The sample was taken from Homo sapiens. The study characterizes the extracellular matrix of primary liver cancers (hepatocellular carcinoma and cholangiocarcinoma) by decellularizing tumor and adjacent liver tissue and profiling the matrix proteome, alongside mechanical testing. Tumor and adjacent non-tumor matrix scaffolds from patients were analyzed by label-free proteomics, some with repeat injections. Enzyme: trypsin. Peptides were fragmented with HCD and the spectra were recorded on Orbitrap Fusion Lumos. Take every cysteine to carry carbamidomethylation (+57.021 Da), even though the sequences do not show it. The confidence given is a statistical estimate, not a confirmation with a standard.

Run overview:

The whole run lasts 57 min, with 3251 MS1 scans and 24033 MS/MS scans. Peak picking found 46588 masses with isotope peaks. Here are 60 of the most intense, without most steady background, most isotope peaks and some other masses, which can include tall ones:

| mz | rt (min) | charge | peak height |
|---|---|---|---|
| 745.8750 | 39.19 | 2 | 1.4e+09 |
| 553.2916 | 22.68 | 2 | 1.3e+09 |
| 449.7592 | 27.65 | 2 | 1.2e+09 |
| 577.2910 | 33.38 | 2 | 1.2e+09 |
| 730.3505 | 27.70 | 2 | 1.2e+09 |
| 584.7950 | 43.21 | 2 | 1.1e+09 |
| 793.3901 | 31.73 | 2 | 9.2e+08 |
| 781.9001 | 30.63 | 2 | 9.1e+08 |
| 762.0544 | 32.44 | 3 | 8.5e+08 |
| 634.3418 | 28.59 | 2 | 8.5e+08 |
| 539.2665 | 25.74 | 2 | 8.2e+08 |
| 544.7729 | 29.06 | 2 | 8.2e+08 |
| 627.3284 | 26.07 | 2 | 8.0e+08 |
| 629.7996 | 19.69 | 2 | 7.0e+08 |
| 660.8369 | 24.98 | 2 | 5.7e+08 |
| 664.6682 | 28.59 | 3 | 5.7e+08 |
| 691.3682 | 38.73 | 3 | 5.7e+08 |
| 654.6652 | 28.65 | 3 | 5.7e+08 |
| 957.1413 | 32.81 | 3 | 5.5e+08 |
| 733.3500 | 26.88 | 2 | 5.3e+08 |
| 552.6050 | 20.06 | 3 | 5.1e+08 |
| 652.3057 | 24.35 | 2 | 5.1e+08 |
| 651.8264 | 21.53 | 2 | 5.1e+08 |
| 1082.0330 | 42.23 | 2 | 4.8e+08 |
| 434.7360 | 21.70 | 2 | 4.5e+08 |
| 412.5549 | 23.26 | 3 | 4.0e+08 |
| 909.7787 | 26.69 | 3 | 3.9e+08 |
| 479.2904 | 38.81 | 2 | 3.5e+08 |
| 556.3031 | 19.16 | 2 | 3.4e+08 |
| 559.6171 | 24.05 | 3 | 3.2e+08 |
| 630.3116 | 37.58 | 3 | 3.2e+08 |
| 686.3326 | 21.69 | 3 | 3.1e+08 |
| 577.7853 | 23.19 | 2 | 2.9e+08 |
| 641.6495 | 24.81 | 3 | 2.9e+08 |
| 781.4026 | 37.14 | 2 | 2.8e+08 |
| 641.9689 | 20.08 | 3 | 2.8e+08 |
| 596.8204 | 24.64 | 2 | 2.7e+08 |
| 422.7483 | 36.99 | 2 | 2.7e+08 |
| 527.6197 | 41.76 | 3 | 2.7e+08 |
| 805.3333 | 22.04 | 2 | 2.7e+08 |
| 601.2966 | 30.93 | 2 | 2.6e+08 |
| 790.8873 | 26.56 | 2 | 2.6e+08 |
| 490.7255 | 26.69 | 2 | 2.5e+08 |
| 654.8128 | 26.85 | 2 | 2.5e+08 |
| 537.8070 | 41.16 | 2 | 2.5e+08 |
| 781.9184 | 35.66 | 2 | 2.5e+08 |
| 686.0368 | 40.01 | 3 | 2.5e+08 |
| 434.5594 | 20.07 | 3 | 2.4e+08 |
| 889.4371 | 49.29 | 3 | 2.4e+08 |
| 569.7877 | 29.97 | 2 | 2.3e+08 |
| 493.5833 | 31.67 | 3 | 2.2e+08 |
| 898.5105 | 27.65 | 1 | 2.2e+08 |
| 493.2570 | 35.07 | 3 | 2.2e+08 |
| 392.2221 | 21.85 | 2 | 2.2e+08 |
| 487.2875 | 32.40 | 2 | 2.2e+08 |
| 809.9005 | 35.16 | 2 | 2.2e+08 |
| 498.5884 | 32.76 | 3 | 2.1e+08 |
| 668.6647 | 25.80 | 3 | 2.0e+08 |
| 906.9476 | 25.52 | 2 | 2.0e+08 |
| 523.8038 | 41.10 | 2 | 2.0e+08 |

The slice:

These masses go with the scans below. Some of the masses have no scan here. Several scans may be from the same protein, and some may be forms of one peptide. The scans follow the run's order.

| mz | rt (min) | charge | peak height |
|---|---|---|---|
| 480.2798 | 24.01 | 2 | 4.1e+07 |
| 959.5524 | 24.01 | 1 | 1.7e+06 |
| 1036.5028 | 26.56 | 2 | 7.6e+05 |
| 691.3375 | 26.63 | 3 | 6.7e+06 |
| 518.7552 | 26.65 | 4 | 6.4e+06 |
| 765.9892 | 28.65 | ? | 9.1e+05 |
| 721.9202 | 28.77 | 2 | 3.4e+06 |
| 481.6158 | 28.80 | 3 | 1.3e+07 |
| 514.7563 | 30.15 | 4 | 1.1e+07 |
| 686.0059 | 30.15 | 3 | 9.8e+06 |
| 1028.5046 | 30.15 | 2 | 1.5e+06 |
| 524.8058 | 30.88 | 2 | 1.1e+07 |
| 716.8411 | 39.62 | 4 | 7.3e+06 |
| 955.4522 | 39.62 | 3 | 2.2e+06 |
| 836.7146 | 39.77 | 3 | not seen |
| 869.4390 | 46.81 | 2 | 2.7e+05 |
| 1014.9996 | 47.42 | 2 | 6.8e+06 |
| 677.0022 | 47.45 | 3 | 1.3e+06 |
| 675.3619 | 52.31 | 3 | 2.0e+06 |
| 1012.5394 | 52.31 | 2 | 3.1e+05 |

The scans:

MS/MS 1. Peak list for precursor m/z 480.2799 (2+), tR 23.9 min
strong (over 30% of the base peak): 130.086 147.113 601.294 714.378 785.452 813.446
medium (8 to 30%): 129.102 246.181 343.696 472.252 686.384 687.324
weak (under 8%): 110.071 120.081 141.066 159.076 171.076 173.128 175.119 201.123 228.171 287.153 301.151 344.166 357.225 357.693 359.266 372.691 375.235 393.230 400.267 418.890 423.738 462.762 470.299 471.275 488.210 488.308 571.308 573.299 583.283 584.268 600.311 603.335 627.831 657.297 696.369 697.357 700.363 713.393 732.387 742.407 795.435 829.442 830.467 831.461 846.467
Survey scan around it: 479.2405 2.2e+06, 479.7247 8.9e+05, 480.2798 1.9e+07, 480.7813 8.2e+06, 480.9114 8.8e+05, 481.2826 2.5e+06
Interpreted peaks:
147.11	y1
246.18	y2
359.27	y3
488.31	y4
603.34	y5
846.47	y7
423.74	y7²⁺
201.12	b2
357.23	b3
472.25	b4
601.29	b5
301.15	b5²⁺
714.38	b6
357.69	b6²⁺
813.45	b7
129.10	y1-H2O
130.09	y1-NH3
228.17	y2-H2O
470.30	y4-H2O
742.41	y6-NH3
829.44	y7-NH3
583.28	b5-H2O
584.27	b5-NH3
696.37	b6-H2O
697.36	b6-NH3
795.44	b7-H2O
173.13	a2
573.30	a5
686.38	a6
785.45	a7
471.28	precursor-H2O²⁺
488.21	internal SRDE
Proposed sequence: LSRDELVK (confidence 0.99)

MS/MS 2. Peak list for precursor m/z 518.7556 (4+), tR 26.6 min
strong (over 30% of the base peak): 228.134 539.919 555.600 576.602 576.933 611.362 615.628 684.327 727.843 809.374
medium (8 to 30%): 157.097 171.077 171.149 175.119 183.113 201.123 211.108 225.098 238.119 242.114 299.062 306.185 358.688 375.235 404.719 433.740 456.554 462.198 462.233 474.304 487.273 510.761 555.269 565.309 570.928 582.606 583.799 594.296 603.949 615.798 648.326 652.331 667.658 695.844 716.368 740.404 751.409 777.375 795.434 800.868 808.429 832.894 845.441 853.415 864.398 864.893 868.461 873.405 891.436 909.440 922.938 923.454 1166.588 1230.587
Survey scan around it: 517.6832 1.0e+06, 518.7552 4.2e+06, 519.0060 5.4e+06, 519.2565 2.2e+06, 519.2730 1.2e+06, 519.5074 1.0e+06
Interpreted peaks:
175.12	y1
375.24	y3
474.30	y4
611.36	y5
306.19	y5²⁺
740.40	y6
868.46	y7
1230.59	y10
615.80	y10²⁺
684.33	y11²⁺
456.55	y11³⁺
727.84	y12²⁺
809.37	y13²⁺
539.92	y13³⁺
873.41	y14²⁺
582.61	y14³⁺
922.94	y15²⁺
615.63	y15³⁺
667.66	y17³⁺
228.13	b3
1166.59	y10-CH4SO
583.80	y10-CH4SO²⁺
652.33	y11-CH4SO²⁺
695.84	y12-CH4SO²⁺
777.38	y13-CH4SO²⁺
800.87	y13-NH3²⁺
864.40	y14-H2O²⁺
864.89	y14-NH3²⁺
157.10	internal GV
183.11	internal SL-H2O
201.12	internal SL
225.10	internal SH
Proposed sequence: AGVVQYSHSQM[Oxidation]QEHVSLR (confidence 0.99)

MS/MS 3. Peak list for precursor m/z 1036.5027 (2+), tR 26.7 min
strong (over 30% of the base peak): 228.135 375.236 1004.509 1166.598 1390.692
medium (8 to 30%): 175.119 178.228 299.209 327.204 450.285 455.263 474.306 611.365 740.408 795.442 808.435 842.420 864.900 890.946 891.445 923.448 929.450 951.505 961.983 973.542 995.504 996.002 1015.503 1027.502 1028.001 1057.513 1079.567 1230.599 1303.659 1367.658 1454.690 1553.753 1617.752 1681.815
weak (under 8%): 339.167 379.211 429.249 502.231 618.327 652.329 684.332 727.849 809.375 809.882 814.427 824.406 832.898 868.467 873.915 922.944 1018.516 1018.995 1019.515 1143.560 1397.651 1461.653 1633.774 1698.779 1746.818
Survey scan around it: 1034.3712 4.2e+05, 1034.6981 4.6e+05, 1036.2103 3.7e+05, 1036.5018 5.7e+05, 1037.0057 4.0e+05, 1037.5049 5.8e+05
The same neutral mass as scan 2, at another charge and at about the same time. Shared peaks include scan 2's y5, y6, y7, y10, y11²⁺, y12²⁺, y13²⁺ and y15²⁺.
Interpreted peaks:
175.12	y1
375.24	y3
474.31	y4
611.37	y5
740.41	y6
868.47	y7
1015.50	y8
1143.56	y9
1230.60	y10
1367.66	y11
684.33	y11²⁺
1454.69	y12
727.85	y12²⁺
1617.75	y13
809.38	y13²⁺
922.94	y15²⁺
228.14	b3
327.20	b4
455.26	b5
618.33	b6
842.42	b8
929.45	b9
1057.51	b10
1461.65	b13
951.51	y8-CH4SO
1079.57	y9-CH4SO
1166.60	y10-CH4SO
1303.66	y11-CH4SO
652.33	y11-CH4SO²⁺
1390.69	y12-CH4SO
1553.75	y13-CH4SO
1681.82	y14-CH4SO
864.90	y14-NH3²⁺
890.95	y15-CH4SO²⁺
824.41	b8-H2O
1397.65	b13-CH4SO
1633.77	b15-CH4SO
299.21	a4
814.43	a8
1004.51	precursor-CH4SO²⁺
1027.50	precursor-H2O²⁺
1028.00	precursor-NH3²⁺
809.88	y13²⁺ isotope
891.45	y15-CH4SO²⁺ isotope
923.45	y15²⁺ isotope
Proposed sequence: AGVVQYSHSQM[Oxidation]QEHVSLR (confidence 0.99)

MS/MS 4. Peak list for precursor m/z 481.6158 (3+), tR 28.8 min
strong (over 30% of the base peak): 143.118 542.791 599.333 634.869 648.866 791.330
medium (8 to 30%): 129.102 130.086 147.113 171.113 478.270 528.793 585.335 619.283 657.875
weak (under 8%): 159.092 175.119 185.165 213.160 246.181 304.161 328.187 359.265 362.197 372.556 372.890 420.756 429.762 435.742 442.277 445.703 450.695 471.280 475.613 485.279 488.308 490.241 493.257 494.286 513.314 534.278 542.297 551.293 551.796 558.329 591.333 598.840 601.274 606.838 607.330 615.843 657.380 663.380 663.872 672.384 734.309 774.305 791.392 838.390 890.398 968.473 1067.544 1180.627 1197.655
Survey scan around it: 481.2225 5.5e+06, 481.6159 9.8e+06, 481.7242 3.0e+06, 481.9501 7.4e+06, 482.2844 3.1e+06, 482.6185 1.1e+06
Compared with scan 1, this peptide measures about 483.28 Da heavier. Recurring here: that scan's y1, y2, y3 and y4. Shifted by that mass, divided by the ion's charge: that scan's b5²⁺ to 542.79 (b9²⁺ here), b6 to 1197.66 (b10 here), b6²⁺ to 599.33 (b10²⁺ here).
Interpreted peaks:
147.11	y1
246.18	y2
359.27	y3
488.31	y4
558.33	y9²⁺
372.56	y9³⁺
615.84	y10²⁺
672.38	y11²⁺
213.16	b2
328.19	b3
420.76	b7²⁺
478.27	b8²⁺
542.79	b9²⁺
1197.66	b10
599.33	b10²⁺
648.87	b11²⁺
129.10	y1-H2O
130.09	y1-NH3
471.28	y4-NH3
606.84	y10-H2O²⁺
607.33	y10-NH3²⁺
663.38	y11-H2O²⁺
663.87	y11-NH3²⁺
1067.54	b9-NH3
534.28	b9-NH3²⁺
1180.63	b10-NH3
185.17	a2
475.61	precursor-H2O³⁺
372.89	y9³⁺ isotope
Proposed sequence: VIDRLSRDELVK (confidence 0.99)

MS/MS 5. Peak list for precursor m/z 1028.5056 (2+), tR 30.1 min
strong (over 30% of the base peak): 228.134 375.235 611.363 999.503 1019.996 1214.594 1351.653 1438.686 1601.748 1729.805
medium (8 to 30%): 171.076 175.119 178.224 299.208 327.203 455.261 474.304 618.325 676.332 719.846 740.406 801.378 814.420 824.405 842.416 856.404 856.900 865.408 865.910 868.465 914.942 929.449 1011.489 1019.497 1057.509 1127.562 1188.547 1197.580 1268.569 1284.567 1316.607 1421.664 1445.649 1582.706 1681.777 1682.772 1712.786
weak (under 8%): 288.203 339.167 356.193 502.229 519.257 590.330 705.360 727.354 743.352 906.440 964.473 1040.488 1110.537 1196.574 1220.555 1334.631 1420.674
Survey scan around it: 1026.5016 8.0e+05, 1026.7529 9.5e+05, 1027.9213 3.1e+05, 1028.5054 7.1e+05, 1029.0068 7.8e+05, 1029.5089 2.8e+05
Relative to scan 3, this peptide measures about 15.99 Da lighter. The peaks in common include scan 3's b9, b10, y1, y3, y4, y5, y6 and y7. Moved by the same mass: that scan's b13 to 1445.65, y8 to 999.50, y9 to 1127.56, y10 to 1214.59, y11 to 1351.65.
Interpreted peaks:
175.12	y1
288.20	y2
375.24	y3
474.30	y4
611.36	y5
740.41	y6
868.47	y7
999.50	y8
1127.56	y9
1214.59	y10
1351.65	y11
676.33	y11²⁺
1438.69	y12
719.85	y12²⁺
1601.75	y13
801.38	y13²⁺
1729.81	y14
865.41	y14²⁺
914.94	y15²⁺
964.47	y16²⁺
228.13	b3
327.20	b4
455.26	b5
618.33	b6
705.36	b7
842.42	b8
929.45	b9
1057.51	b10
1188.55	b11
1316.61	b12
1445.65	b13
1582.71	b14
1681.78	b15
1110.54	y9-NH3
1196.57	y10-H2O
1197.58	y10-NH3
1334.63	y11-NH3
1420.67	y12-H2O
1421.66	y12-NH3
1712.79	y14-NH3
856.40	y14-H2O²⁺
856.90	y14-NH3²⁺
824.41	b8-H2O
1040.49	b10-NH3
299.21	a4
590.33	a6
814.42	a8
1019.50	precursor-H2O²⁺
1020.00	precursor-NH3²⁺
865.91	y14²⁺ isotope
1682.77	b15 isotope
Proposed sequence: AGVVQYSHSQMQEHVSLR (confidence 0.99)

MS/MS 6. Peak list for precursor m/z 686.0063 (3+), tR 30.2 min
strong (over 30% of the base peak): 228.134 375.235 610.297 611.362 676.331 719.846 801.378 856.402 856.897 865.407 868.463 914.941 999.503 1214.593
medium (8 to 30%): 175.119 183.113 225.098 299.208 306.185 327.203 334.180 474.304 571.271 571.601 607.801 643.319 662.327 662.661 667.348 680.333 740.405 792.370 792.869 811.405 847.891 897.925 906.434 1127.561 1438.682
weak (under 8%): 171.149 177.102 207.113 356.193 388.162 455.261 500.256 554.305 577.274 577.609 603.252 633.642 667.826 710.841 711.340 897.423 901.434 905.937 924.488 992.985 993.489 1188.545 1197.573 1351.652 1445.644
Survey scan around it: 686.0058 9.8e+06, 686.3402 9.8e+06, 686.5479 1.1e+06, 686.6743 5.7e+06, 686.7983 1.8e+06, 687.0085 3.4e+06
The same neutral mass as scan 5, at another charge and at about the same time. The peaks in common include that scan's y10, y11, y11²⁺, y12, y12²⁺, y13²⁺, y14²⁺ and y15²⁺.
Interpreted peaks:
175.12	y1
375.24	y3
474.30	y4
611.36	y5
306.19	y5²⁺
740.41	y6
868.46	y7
999.50	y8
500.26	y8²⁺
1127.56	y9
1214.59	y10
607.80	y10²⁺
1351.65	y11
676.33	y11²⁺
1438.68	y12
719.85	y12²⁺
801.38	y13²⁺
865.41	y14²⁺
914.94	y15²⁺
610.30	y15³⁺
643.32	y16³⁺
992.99	y17²⁺
662.33	y17³⁺
228.13	b3
327.20	b4
455.26	b5
1188.55	b11
1445.64	b13
1197.57	y10-NH3
710.84	y12-H2O²⁺
711.34	y12-NH3²⁺
792.37	y13-H2O²⁺
792.87	y13-NH3²⁺
856.40	y14-H2O²⁺
856.90	y14-NH3²⁺
905.94	y15-H2O²⁺
906.43	y15-NH3²⁺
299.21	a4
680.33	precursor-NH3³⁺
225.10	internal SH
388.16	internal YSH
662.66	y17³⁺ isotope
993.49	y17²⁺ isotope
Proposed sequence: AGVVQYSHSQMQEHVSLR (confidence 0.99)

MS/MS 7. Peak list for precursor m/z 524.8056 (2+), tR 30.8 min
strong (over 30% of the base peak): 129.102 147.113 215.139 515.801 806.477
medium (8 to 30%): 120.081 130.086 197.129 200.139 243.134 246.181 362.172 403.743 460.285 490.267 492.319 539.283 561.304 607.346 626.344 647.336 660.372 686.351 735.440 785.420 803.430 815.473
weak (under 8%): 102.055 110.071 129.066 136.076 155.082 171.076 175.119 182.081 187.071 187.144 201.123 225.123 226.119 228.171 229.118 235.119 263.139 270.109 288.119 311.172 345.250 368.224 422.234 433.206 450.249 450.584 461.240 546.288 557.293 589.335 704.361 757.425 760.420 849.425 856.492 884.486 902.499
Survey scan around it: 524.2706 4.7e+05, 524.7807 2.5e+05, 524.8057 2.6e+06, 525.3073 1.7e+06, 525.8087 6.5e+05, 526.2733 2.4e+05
Interpreted peaks:
147.11	y1
246.18	y2
345.25	y3
492.32	y4
607.35	y5
735.44	y6
368.22	y6²⁺
806.48	y7
403.74	y7²⁺
460.29	y8²⁺
243.13	b2
557.29	b5
704.36	b6
803.43	b7
902.50	b8
129.10	y1-H2O
130.09	y1-NH3
228.17	y2-H2O
589.34	y5-H2O
225.12	b2-H2O
539.28	b5-H2O
686.35	b6-H2O
785.42	b7-H2O
884.49	b8-H2O
102.06	a1
215.14	a2
515.80	precursor-H2O²⁺
200.14	internal AK
362.17	internal DFV
461.24	internal DFVV
490.27	internal KDFV
120.08	imm F
Proposed sequence: EIAKDFVVK (confidence 0.99)

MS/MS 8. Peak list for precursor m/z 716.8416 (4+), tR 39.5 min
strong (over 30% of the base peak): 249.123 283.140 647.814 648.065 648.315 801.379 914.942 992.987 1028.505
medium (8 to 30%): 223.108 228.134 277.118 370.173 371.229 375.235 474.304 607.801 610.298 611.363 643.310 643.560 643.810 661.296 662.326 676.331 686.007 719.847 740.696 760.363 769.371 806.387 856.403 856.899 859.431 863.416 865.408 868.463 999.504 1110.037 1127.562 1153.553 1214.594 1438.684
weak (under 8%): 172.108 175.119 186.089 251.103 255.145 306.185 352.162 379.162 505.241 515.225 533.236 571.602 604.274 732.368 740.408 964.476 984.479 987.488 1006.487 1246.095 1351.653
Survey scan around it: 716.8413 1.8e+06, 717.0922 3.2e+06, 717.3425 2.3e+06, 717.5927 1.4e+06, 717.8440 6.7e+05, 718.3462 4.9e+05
Relative to scan 6, this peptide measures about 808.34 Da heavier. The peaks in common include that scan's y12, y12²⁺, y13²⁺, y14²⁺, y15²⁺, y15³⁺, y17²⁺ and y17³⁺.
Interpreted peaks:
175.12	y1
375.24	y3
474.30	y4
611.36	y5
306.19	y5²⁺
740.41	y6
868.46	y7
999.50	y8
1127.56	y9
1214.59	y10
607.80	y10²⁺
1351.65	y11
676.33	y11²⁺
1438.68	y12
719.85	y12²⁺
801.38	y13²⁺
865.41	y14²⁺
914.94	y15²⁺
610.30	y15³⁺
964.48	y16²⁺
992.99	y17²⁺
662.33	y17³⁺
1028.51	y18²⁺
686.01	y18³⁺
1110.04	y19²⁺
1153.55	y20²⁺
769.37	y20³⁺
1246.10	y22²⁺
863.42	y23³⁺
647.81	y23⁴⁺
277.12	b2
856.40	y14-H2O²⁺
856.90	y14-NH3²⁺
984.48	y17-NH3²⁺
249.12	a2
186.09	internal GQ
223.11	internal SY-CO
228.13	internal VQ
251.10	internal SY
283.14	internal PGQ
370.17	internal PGQS
379.16	internal QSY
533.24	internal PGQSY
604.27	internal PGQSYA
648.07	y23⁴⁺ isotope
648.32	y23⁴⁺ 2nd isotope
Proposed sequence: FEPGQSYAGVVQYSHSQMQEHVSLR (confidence 0.99)

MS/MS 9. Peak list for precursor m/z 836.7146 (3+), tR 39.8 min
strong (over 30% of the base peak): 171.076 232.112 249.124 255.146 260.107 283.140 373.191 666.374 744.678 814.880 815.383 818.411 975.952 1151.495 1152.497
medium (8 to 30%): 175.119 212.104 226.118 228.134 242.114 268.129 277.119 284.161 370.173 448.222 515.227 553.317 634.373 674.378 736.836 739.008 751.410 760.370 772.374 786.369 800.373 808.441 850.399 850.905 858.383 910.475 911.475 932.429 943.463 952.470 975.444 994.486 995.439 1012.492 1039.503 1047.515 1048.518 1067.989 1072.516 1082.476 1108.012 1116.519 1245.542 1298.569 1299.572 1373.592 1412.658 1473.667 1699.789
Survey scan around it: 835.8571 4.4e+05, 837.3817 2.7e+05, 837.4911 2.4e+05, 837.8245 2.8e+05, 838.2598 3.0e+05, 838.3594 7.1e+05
Compared with scan 8, the neutral mass is about 356.22 Da lighter. The peaks in common include that scan's b2. Moved by the same mass, divided by the ion's charge: that scan's y5 to 255.15 (y2 here), y10 to 858.38 (y7 here), y11 to 995.44 (y8 here), y12 to 1082.48 (y9 here), y15²⁺ to 736.84 (y12²⁺ here).
Interpreted peaks:
255.15	y2
858.38	y7
995.44	y8
1082.48	y9
1245.54	y10
1373.59	y11
736.84	y12²⁺
786.37	y13²⁺
814.88	y14²⁺
1699.79	y15
850.40	y15²⁺
975.44	y17²⁺
1067.99	y19²⁺
1116.52	y20²⁺
744.68	y20³⁺
277.12	b2
249.12	a2
228.13	internal AGV
283.14	internal PGQ
370.17	internal PGQS
815.38	y14²⁺ isotope
850.91	y15²⁺ isotope
975.95	y17²⁺ isotope
Proposed sequence: FEPGQSYAGVVQYSHSQMQEHV (confidence 0.98)

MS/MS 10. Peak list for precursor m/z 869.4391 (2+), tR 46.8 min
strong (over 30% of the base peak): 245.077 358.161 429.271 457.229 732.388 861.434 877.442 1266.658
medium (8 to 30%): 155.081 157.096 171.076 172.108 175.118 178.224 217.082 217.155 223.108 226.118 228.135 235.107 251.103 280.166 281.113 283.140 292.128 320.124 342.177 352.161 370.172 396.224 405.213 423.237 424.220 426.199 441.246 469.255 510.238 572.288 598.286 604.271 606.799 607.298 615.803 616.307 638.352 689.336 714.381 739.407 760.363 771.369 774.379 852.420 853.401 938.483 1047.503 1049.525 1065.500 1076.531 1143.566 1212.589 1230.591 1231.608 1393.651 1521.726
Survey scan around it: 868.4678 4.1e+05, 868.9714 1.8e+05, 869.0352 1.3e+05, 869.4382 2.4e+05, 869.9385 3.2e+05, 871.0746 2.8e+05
Interpreted peaks:
217.16	y2
877.44	y9
245.08	b2
358.16	b3
457.23	b4
732.39	b6
861.43	b7
1143.57	b10
572.29	b10²⁺
1230.59	b11
615.80	b11²⁺
1393.65	b12
1521.73	b14
714.38	b6-H2O
1212.59	b11-H2O
606.80	b11-H2O²⁺
217.08	a2
155.08	internal PG
157.10	internal GV
223.11	internal SY-CO
228.14	internal AGV
235.11	internal YA
251.10	internal SY
283.14	internal PGQ
292.13	internal YAG
370.17	internal PGQS
405.21	internal KFE
604.27	internal PGQSYA
607.30	b11-H2O²⁺ isotope
616.31	b11²⁺ isotope
Proposed sequence: DELVKFEPGQSYAGVV (confidence 0.99)

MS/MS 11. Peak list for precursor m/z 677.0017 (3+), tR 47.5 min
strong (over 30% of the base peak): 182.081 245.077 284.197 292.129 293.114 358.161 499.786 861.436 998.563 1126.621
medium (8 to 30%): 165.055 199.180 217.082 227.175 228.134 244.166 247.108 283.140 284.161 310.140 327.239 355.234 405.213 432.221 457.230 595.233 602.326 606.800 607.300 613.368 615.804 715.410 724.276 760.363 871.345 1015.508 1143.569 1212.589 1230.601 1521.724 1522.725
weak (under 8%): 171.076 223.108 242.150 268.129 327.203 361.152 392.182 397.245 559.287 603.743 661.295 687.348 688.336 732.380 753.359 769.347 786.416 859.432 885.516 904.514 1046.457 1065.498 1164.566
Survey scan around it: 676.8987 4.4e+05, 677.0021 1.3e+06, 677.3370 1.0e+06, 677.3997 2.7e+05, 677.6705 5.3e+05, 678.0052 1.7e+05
Relative to scan 10, the neutral mass is about 291.12 Da heavier. Shared peaks include scan 10's b2, b3, b4, b7, b10, b11, b11²⁺ and b14.
Interpreted peaks:
182.08	y1
310.14	y2
245.08	b2
358.16	b3
457.23	b4
861.44	b7
1015.51	b9
1143.57	b10
1230.60	b11
615.80	b11²⁺
1521.72	b14
292.13	y2-H2O
293.11	y2-NH3
392.18	y3-NH3
284.16	b5-H2O²⁺
1212.59	b11-H2O
606.80	b11-H2O²⁺
688.34	b12-H2O²⁺
217.08	a2
228.13	internal AGV
283.14	internal PGQ
327.20	internal VVQ
405.21	internal KFE
607.30	b11-H2O²⁺ isotope
1522.73	b14 isotope
Proposed sequence: DELVKFEPGQSYAGVVQY (confidence 0.99)

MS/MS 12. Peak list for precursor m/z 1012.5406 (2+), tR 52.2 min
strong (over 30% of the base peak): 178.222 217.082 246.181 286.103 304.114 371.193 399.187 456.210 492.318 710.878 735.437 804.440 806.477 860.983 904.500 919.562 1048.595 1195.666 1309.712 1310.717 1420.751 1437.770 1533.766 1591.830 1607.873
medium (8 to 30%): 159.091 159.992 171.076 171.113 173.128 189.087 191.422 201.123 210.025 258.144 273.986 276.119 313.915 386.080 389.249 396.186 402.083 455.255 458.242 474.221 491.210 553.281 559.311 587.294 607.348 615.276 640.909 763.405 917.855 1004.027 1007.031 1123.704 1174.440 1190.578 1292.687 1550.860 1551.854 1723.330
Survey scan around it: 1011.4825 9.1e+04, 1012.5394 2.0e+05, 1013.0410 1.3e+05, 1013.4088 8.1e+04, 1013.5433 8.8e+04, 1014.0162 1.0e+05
Relative to scan 7, the neutral mass is about 975.47 Da heavier. Recurring here: that scan's y2, y4, y5, y6 and y7.
Interpreted peaks:
246.18	y2
492.32	y4
607.35	y5
735.44	y6
806.48	y7
919.56	y8
1048.60	y9
1195.67	y10
1309.71	y11
1437.77	y12
1550.86	y13
1607.87	y14
804.44	y14²⁺
860.98	y15²⁺
904.50	y16²⁺
217.08	b2
304.11	b3
474.22	b5
587.29	b6
1292.69	y11-NH3
1420.75	y12-NH3
710.88	y12-NH3²⁺
286.10	b3-H2O
399.19	b4-H2O
456.21	b5-H2O
189.09	a2
276.12	a3
559.31	a6
1004.03	precursor-NH3²⁺
171.11	internal IG
173.13	internal SI-CO
201.12	internal SI
258.14	internal SIG
1310.72	y11 isotope
1551.85	y13 isotope
Proposed sequence: SESIGLQNFEIAKDFVVK (confidence 0.99)

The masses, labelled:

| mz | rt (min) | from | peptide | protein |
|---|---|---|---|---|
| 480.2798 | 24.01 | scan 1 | LSRDELVK | COL6A1 |
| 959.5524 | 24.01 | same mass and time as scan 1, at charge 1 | LSRDELVK | COL6A1 |
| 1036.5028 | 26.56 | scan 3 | AGVVQYSHSQM[Oxidation]QEHVSLR | COL6A1 |
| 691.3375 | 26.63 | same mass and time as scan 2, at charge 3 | AGVVQYSHSQM[Oxidation]QEHVSLR | COL6A1 |
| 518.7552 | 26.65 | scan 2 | AGVVQYSHSQM[Oxidation]QEHVSLR | COL6A1 |
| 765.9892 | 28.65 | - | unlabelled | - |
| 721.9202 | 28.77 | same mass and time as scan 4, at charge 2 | VIDRLSRDELVK | COL6A1 |
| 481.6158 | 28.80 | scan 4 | VIDRLSRDELVK | COL6A1 |
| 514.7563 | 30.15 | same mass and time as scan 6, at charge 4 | AGVVQYSHSQMQEHVSLR | COL6A1 |
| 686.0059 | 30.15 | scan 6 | AGVVQYSHSQMQEHVSLR | COL6A1 |
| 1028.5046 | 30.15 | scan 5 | AGVVQYSHSQMQEHVSLR | COL6A1 |
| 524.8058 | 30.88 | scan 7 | EIAKDFVVK | COL6A1 |
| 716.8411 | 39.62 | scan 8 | FEPGQSYAGVVQYSHSQMQEHVSLR | COL6A1 |
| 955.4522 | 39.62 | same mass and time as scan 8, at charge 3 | FEPGQSYAGVVQYSHSQMQEHVSLR | COL6A1 |
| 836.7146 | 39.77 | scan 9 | FEPGQSYAGVVQYSHSQMQEHV | COL6A1 |
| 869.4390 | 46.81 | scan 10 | DELVKFEPGQSYAGVV | COL6A1 |
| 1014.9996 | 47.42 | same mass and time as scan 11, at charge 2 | DELVKFEPGQSYAGVVQY | COL6A1 |
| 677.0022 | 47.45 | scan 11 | DELVKFEPGQSYAGVVQY | COL6A1 |
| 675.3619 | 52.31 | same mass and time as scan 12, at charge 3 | SESIGLQNFEIAKDFVVK | COL6A1 |
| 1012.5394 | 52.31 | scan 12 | SESIGLQNFEIAKDFVVK | COL6A1 |

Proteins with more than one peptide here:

- Scans 1, 2, 3, 4, 5, 6, 7, 8, 9, 10, 11 and 12: 9 peptides of Collagen alpha-1(VI) chain (COL6A1, P12109). These scans cover residues 623-677 of its 1028 residues.